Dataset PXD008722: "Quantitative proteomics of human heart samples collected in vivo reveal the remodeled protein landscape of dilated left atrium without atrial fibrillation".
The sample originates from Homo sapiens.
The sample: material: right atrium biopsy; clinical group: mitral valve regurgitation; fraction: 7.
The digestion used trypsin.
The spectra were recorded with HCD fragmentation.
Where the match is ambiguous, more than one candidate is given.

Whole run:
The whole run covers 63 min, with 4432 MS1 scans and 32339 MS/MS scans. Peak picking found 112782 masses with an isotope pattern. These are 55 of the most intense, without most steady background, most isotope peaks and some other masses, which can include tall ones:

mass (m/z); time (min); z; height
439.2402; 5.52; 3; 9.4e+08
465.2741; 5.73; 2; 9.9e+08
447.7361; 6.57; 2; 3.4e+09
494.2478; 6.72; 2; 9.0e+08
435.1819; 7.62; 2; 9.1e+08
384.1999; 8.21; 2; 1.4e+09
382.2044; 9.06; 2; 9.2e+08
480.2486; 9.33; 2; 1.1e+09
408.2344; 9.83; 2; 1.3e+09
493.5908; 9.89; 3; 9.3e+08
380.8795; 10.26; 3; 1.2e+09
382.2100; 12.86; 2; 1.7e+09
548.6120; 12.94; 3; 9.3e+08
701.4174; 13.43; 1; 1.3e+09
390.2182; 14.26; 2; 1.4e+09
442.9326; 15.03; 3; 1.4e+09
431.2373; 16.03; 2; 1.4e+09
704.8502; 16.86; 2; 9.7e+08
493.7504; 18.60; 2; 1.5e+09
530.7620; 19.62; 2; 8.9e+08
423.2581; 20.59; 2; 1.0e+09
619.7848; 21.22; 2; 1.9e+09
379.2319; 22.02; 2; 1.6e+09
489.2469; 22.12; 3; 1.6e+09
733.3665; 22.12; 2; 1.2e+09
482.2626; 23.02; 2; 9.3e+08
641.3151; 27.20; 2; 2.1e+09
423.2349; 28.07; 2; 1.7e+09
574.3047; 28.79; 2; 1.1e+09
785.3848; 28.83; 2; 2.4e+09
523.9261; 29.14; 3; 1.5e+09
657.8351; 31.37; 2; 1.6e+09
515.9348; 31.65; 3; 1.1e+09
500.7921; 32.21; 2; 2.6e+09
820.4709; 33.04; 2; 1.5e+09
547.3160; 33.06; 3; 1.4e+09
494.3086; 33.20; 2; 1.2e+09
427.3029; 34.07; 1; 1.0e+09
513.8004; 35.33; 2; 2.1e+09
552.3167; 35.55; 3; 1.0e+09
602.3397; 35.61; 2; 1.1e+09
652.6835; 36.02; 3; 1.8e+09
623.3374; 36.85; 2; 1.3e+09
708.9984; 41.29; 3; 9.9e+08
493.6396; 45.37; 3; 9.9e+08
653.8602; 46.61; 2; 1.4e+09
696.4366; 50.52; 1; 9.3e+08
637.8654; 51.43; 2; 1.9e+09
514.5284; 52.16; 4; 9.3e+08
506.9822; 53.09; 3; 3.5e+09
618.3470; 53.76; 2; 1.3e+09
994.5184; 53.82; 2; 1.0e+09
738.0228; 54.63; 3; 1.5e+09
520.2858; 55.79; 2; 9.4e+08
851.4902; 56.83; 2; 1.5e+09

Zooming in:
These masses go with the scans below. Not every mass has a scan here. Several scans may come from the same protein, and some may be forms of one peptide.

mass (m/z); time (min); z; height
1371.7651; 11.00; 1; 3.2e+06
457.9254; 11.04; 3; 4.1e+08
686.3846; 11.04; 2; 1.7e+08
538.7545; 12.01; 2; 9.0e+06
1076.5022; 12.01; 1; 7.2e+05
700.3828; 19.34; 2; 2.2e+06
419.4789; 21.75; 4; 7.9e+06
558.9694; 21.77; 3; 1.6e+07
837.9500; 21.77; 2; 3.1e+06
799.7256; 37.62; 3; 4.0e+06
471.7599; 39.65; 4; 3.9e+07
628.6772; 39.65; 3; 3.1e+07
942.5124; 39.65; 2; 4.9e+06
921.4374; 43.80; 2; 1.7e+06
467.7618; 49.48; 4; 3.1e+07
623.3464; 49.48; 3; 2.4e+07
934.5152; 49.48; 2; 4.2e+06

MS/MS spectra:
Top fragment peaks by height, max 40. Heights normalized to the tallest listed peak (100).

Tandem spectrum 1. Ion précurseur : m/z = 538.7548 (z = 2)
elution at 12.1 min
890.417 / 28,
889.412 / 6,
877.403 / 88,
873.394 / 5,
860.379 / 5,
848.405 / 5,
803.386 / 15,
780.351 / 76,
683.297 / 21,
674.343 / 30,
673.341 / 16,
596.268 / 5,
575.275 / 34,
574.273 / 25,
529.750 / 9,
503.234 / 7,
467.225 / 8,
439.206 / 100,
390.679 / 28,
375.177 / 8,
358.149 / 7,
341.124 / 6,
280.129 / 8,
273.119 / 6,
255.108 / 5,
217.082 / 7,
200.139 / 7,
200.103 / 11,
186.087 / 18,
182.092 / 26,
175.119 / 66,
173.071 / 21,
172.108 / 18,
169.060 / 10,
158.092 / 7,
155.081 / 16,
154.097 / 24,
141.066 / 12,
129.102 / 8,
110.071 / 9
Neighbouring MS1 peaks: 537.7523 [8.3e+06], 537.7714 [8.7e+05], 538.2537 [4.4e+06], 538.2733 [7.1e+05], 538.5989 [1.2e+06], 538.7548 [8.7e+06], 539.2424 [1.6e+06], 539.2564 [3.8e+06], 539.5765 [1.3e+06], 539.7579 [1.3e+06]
Call: QAPPSEYER (high)
Source protein: Myosin-binding protein C, cardiac-type (MYBPC3, Q14896)
Marked peaks:
  158.092 y1-NH3
  172.108 a2
  175.119 y1
  182.092 b2-H2O
  200.103 b2
  217.082 SE internal
  280.129 b3-NH3
  390.679 y6++
  439.206 y7++
  467.225 y3
  529.750 precursor-H2O++
  596.268 y4
  683.297 y5
  780.351 y6
  860.379 y7-NH3
  877.403 y7

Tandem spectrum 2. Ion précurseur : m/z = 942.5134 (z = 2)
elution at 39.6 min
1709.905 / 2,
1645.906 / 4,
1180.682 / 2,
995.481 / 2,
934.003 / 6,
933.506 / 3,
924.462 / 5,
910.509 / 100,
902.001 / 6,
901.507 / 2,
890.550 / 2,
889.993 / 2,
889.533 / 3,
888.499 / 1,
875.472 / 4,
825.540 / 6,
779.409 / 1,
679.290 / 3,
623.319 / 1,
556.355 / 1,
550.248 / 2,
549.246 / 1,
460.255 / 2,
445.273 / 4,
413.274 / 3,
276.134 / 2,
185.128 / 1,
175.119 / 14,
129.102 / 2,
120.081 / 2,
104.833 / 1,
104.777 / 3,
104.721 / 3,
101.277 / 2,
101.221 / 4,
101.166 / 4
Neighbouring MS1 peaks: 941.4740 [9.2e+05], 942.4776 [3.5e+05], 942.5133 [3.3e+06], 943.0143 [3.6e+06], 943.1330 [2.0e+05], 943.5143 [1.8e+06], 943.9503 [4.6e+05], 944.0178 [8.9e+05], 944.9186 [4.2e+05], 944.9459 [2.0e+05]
Call: IAFQYGVTDLRGM(ox)LKR (fairly high)
Source protein: Myosin-binding protein C, cardiac-type (MYBPC3, Q14896)
Marked peaks:
  120.081 immonium F
  175.119 y1
  185.128 b2
  460.255 b4
  556.355 y5-CH4SO
  623.319 b5
  779.409 b7
  825.540 y7-CH4SO
  889.533 y7
  910.509 precursor-CH4SO++
  933.506 precursor-H2O++
  934.003 precursor-NH3++
  995.481 b9
  1645.906 b15-CH4SO
  1709.905 b15

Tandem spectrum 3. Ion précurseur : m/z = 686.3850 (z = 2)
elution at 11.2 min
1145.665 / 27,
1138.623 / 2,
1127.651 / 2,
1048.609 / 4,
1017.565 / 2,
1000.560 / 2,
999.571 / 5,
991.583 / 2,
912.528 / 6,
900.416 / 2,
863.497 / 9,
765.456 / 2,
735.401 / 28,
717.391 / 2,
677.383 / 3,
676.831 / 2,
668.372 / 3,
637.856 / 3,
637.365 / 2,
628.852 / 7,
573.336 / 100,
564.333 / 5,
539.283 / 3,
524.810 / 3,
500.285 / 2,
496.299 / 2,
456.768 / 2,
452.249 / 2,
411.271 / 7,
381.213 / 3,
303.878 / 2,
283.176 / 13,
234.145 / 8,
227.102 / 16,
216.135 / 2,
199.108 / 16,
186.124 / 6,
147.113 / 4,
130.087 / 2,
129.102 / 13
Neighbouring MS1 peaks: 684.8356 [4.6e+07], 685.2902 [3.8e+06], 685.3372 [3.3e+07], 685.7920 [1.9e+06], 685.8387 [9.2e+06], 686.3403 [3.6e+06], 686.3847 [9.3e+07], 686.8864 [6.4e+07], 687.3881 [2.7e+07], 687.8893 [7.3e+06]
Call: PEPGKKPVSAFSK (high)
Source protein: Myosin-binding protein C, cardiac-type (MYBPC3, Q14896)
Marked peaks:
  129.102 y1-H2O
  130.087 y1-NH3
  147.113 y1
  186.124 GK internal
  199.108 a2
  216.135 y2-H2O
  227.102 b2
  234.145 y2
  283.176 PGK internal
  381.213 y3
  411.271 PGKK internal
  452.249 y4
  496.299 y9++
  524.810 y10++
  539.283 y5
  564.333 y11-H2O++
  573.336 y11++
  628.852 y12-H2O++
  637.365 b6
  637.856 y12++
  677.383 precursor-H2O++
  717.391 b7-NH3
  735.401 y7
  863.497 y8
  991.583 y9
  1048.609 y10
  1127.651 y11-H2O
  1138.623 b11
  1145.665 y11

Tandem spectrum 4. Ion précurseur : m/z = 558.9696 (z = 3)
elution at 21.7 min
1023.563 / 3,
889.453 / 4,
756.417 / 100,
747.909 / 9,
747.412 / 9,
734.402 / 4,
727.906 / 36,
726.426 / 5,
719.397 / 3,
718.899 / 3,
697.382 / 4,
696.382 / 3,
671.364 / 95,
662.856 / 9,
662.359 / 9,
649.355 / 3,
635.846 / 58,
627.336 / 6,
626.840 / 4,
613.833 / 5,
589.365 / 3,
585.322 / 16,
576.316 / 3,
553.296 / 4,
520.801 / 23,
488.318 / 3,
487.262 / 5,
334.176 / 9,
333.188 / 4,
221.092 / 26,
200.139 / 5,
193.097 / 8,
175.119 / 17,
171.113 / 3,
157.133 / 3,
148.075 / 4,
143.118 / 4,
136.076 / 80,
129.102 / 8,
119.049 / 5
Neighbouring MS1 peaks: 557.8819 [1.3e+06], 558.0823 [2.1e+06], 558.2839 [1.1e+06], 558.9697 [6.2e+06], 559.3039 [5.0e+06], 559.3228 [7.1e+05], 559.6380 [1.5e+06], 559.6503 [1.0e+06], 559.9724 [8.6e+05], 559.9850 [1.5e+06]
Call: YGLATEGTRHTLTVR (high)
Source protein: Myosin-binding protein C, cardiac-type (MYBPC3, Q14896)
Marked peaks:
  136.076 immonium Y
  143.118 GL-CO internal
  171.113 GL internal
  175.119 y1
  193.097 a2
  221.092 b2
  334.176 b3
  488.318 y4
  520.801 y9++
  553.296 precursor-NH3+++
  576.316 y10-H2O++
  585.322 y10++
  589.365 y5
  626.840 y11-H2O++
  627.336 y11-NH3++
  635.846 y11++
  662.359 y12-H2O++
  662.856 y12-NH3++
  671.364 y12++
  718.899 y13-H2O++
  719.397 y13-NH3++
  726.426 y6
  727.906 y13++
  747.412 y14-H2O++
  747.909 y14-NH3++
  756.417 y14++
  1023.563 y9-NH3

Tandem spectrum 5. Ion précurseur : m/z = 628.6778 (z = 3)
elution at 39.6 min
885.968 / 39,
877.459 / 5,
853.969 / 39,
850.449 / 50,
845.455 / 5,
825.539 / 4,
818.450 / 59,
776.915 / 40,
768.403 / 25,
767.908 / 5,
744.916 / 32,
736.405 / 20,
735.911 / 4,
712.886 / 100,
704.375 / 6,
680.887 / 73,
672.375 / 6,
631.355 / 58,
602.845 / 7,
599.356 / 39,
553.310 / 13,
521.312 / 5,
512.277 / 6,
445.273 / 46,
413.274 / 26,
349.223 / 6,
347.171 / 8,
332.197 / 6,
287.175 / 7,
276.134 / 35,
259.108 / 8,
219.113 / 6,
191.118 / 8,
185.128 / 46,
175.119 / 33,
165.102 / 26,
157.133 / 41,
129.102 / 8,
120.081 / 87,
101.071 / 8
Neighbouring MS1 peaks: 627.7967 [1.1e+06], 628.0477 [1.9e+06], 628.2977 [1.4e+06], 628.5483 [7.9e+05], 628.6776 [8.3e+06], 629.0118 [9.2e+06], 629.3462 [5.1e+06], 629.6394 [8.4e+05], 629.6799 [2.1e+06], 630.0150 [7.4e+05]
Call: IAFQYGVTDLRGM(ox)LKR (high)
Source protein: Myosin-binding protein C, cardiac-type (MYBPC3, Q14896)
Marked peaks:
  101.071 immonium Q
  120.081 immonium F
  157.133 a2
  175.119 y1
  185.128 b2
  191.118 AF-CO internal
  219.113 AF internal
  276.134 FQ internal
  332.197 b3
  347.171 AFQ internal
  413.274 y7-CH4SO++
  445.273 y7++
  521.312 y9-CH4SO++
  553.310 y9++
  599.356 y11-CH4SO++
  602.845 y10++
  631.355 y11++
  680.887 y12-CH4SO++
  704.375 y12-NH3++
  712.886 y12++
  744.916 y13-CH4SO++
  767.908 y13-H2O++
  768.403 y13-NH3++
  776.915 y13++
  818.450 y14-CH4SO++
  825.539 y7-CH4SO
  850.449 y14++
  853.969 y15-CH4SO++
  877.459 y15-NH3++
  885.968 y15++

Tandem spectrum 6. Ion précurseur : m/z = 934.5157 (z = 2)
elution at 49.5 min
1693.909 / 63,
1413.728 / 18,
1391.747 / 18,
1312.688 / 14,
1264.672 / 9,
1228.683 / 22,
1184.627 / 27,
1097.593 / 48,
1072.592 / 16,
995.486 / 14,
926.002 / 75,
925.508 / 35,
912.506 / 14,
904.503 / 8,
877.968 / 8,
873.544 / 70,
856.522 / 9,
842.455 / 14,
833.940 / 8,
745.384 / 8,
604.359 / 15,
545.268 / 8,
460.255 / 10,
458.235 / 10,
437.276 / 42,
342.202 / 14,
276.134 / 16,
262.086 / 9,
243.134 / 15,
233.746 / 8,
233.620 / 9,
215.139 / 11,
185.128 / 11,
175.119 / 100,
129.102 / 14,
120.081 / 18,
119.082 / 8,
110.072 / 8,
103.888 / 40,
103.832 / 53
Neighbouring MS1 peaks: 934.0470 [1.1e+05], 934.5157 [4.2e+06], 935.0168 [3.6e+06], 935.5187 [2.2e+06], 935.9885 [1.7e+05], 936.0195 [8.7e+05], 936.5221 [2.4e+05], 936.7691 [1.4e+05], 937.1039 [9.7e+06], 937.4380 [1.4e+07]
Relative to scan 5, this peptide measures about 15.99 Da lighter. Recurring here: that scan's b2 and y1. Moved by the same mass, divided by the ion's charge: that scan's y14++ to 842.455, y15++ to 877.968.
Call: IAFQYGVTDLRGMLKR (fairly high)
Source protein: Myosin-binding protein C, cardiac-type (MYBPC3, Q14896)
Marked peaks:
  120.081 immonium F
  175.119 y1
  185.128 b2
  276.134 FQ internal
  460.255 b4
  604.359 y5
  833.940 y14-NH3++
  842.455 y14++
  856.522 y7-NH3
  873.544 y7
  877.968 y15++
  925.508 precursor-H2O++
  926.002 precursor-NH3++
  995.486 b9
  1072.592 y9-NH3
  1228.683 y11-NH3
  1264.672 b11
  1391.747 y12-NH3
  1693.909 b15

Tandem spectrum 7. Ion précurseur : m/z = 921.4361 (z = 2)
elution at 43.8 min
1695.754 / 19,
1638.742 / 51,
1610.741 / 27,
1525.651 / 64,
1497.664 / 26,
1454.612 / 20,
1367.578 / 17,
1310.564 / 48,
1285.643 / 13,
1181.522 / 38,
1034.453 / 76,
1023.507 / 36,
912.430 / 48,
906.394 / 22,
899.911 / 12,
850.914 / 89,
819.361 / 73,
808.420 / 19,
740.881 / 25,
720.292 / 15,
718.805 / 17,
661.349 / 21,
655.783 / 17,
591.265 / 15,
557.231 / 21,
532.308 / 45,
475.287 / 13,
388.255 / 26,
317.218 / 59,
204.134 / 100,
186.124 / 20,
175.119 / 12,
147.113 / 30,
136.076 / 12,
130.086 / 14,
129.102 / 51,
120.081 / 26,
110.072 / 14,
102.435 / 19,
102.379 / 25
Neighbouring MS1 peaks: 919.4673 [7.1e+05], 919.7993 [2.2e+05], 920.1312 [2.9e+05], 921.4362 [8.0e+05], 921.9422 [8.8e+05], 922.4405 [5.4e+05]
Call: no confident match

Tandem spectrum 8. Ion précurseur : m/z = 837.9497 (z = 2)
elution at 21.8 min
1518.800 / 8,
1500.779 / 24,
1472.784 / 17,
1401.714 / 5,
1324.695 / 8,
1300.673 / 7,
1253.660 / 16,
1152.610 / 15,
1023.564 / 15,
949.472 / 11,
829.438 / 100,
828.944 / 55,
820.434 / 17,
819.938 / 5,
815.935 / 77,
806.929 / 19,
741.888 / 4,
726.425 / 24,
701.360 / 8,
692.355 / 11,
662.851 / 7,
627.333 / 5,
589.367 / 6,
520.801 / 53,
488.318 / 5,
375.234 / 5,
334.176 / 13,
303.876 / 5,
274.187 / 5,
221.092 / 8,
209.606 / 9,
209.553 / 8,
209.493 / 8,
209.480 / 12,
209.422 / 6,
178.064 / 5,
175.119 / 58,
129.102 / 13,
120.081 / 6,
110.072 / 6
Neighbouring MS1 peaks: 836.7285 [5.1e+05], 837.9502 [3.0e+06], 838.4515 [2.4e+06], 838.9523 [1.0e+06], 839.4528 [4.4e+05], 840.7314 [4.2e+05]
Same neutral mass as scan 4, in a different charge state and at about the same time. The peaks in common include that scan's b2, b3, y1, y4, y5, y6 and y9++.
Call: YGLATEGTRHTLTVR (high)
Source protein: Myosin-binding protein C, cardiac-type (MYBPC3, Q14896)
Marked peaks:
  110.072 immonium H
  175.119 y1
  221.092 b2
  274.187 y2
  334.176 b3
  375.234 y3
  488.318 y4
  520.801 y9++
  589.367 y5
  627.333 y11-NH3++
  662.851 y12-NH3++
  692.355 b13-H2O++
  701.360 b13++
  726.425 y6
  741.888 b14-H2O++
  828.944 precursor-H2O++
  829.438 precursor-NH3++
  949.472 b9
  1023.564 y9-NH3
  1152.610 y10-NH3
  1253.660 y11-NH3
  1300.673 b12
  1324.695 y12-NH3
  1401.714 b13
  1472.784 a14
  1500.779 b14

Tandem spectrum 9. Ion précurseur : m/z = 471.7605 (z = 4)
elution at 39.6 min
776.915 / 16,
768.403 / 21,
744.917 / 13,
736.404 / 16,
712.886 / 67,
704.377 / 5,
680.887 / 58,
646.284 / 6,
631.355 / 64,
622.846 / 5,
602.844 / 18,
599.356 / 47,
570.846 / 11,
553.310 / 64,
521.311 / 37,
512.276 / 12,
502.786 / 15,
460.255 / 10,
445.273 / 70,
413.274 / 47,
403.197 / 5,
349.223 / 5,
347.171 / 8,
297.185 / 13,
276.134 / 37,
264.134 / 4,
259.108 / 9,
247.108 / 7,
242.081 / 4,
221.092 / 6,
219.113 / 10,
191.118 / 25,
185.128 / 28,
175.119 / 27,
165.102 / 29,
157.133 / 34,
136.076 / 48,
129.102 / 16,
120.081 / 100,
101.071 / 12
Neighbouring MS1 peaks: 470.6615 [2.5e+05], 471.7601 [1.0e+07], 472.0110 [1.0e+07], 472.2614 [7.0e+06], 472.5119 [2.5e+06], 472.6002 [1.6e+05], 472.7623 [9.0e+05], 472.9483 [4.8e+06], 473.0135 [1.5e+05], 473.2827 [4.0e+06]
Same neutral mass as scan 2, at another charge and at about the same time. The peaks in common include that scan's b2, b4 and y1.
Call: IAFQYGVTDLRGM(ox)LKR (high)
Source protein: Myosin-binding protein C, cardiac-type (MYBPC3, Q14896)
Marked peaks:
  101.071 immonium Q
  120.081 immonium F
  136.076 immonium Y
  157.133 a2
  175.119 y1
  185.128 b2
  191.118 AF-CO internal
  219.113 AF internal
  221.092 YG internal
  276.134 FQ internal
  297.185 y7+++
  347.171 AFQ internal
  413.274 y7-CH4SO++
  445.273 y7++
  460.255 b4
  502.786 y8++
  521.311 y9-CH4SO++
  553.310 y9++
  570.846 y10-CH4SO++
  599.356 y11-CH4SO++
  602.844 y10++
  622.846 y11-NH3++
  631.355 y11++
  680.887 y12-CH4SO++
  704.377 y12-NH3++
  712.886 y12++
  744.917 y13-CH4SO++
  768.403 y13-NH3++
  776.915 y13++

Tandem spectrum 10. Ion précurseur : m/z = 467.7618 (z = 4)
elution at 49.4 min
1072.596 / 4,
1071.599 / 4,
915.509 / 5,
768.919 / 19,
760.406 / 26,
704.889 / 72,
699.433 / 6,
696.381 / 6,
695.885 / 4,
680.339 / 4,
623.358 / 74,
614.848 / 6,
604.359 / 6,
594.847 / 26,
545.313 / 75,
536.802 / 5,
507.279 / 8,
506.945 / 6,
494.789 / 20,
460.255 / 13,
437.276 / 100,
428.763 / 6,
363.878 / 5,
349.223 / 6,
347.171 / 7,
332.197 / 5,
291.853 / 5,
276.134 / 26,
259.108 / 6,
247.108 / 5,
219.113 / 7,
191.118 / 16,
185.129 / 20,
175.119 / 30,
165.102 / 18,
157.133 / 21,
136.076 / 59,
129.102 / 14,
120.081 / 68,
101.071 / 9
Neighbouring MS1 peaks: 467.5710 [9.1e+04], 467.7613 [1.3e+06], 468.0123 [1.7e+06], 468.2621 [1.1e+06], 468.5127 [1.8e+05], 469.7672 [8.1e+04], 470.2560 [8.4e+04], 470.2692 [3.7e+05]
Same neutral mass as scan 6, in a different charge state and at about the same time. The peaks in common include that scan's b2, b4, y1 and y5.
Call: IAFQYGVTDLRGMLKR (high)
Source protein: Myosin-binding protein C, cardiac-type (MYBPC3, Q14896)
Marked peaks:
  101.071 immonium Q
  120.081 immonium F
  136.076 immonium Y
  157.133 a2
  175.119 y1
  185.129 b2
  191.118 AF-CO internal
  219.113 AF internal
  276.134 FQ internal
  291.853 y7+++
  332.197 b3
  347.171 AFQ internal
  363.878 y9+++
  428.763 y7-NH3++
  437.276 y7++
  460.255 b4
  494.789 y8++
  536.802 y9-NH3++
  545.313 y9++
  594.847 y10++
  604.359 y5
  614.848 y11-NH3++
  623.358 y11++
  680.339 b6
  695.885 y12-H2O++
  696.381 y12-NH3++
  704.889 y12++
  760.406 y13-NH3++
  768.919 y13++
  1071.599 y9-H2O
  1072.596 y9-NH3

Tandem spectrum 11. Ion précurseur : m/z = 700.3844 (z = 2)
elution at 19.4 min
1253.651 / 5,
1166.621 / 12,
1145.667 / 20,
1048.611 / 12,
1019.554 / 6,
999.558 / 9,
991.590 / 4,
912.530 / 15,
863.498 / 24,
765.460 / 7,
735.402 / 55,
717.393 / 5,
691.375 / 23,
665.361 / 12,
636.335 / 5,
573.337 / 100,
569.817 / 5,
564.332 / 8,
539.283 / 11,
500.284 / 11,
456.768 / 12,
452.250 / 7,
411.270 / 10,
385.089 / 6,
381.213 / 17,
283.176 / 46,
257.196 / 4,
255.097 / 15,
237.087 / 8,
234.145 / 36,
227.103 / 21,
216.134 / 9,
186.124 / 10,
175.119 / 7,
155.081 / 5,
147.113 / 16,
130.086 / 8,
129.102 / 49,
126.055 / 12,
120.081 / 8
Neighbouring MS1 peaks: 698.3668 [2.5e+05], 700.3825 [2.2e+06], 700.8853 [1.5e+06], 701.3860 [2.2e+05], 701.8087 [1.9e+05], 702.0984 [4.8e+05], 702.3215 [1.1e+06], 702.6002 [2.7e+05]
Against scan 3, the neutral mass is about 28.00 Da heavier. Shared peaks include that scan's y4, y5, y7, y8, y9, y10, y11 and y11++. Shifted by that mass: that scan's b2 to 255.097, b6 to 665.361, b11 to 1166.621.
Call: (fo)-PEPGKKPVSAFSK (fairly high)
Source protein: Myosin-binding protein C, cardiac-type (MYBPC3, Q14896)
Marked peaks:
  120.081 immonium F
  126.055 b1
  129.102 y1-H2O
  130.086 y1-NH3
  147.113 y1
  155.081 PG internal
  186.124 GK internal
  216.134 y2-H2O
  227.103 a2
  234.145 y2
  237.087 b2-H2O
  255.097 b2
  257.196 KK internal
  283.176 PGK internal
  381.213 y3
  411.270 PGKK internal
  452.250 y4
  539.283 y5
  564.332 y11-H2O++
  573.337 y11++
  665.361 b6
  691.375 precursor-H2O++
  717.393 y7-H2O
  735.402 y7
  863.498 y8
  991.590 y9
  1019.554 b10
  1048.611 y10
  1145.667 y11
  1166.621 b11
  1253.651 b12

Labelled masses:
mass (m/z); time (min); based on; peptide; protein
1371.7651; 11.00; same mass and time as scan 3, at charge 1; PEPGKKPVSAFSK; MYBPC3
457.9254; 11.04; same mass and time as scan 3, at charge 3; PEPGKKPVSAFSK; MYBPC3
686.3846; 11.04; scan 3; PEPGKKPVSAFSK; MYBPC3
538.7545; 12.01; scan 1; QAPPSEYER; MYBPC3
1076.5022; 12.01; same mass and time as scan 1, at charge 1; QAPPSEYER; MYBPC3
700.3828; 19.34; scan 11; (fo)-PEPGKKPVSAFSK; MYBPC3
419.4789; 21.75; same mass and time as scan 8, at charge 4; YGLATEGTRHTLTVR; MYBPC3
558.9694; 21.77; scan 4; YGLATEGTRHTLTVR; MYBPC3
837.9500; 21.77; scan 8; YGLATEGTRHTLTVR; MYBPC3
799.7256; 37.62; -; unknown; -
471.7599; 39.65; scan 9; IAFQYGVTDLRGM(ox)LKR; MYBPC3
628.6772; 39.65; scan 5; IAFQYGVTDLRGM(ox)LKR; MYBPC3
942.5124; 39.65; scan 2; IAFQYGVTDLRGM(ox)LKR; MYBPC3
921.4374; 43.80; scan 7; unknown; -
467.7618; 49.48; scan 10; IAFQYGVTDLRGMLKR; MYBPC3
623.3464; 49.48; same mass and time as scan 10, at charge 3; IAFQYGVTDLRGMLKR; MYBPC3
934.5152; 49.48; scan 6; IAFQYGVTDLRGMLKR; MYBPC3

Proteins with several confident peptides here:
- Scans 1, 2, 3, 4, 5, 6, 8, 9, 10 and 11: 4 peptides of Myosin-binding protein C, cardiac-type (MYBPC3, Q14896). These scans cover residues 2-14, 55-69 and 327-351 of its 1274 residues.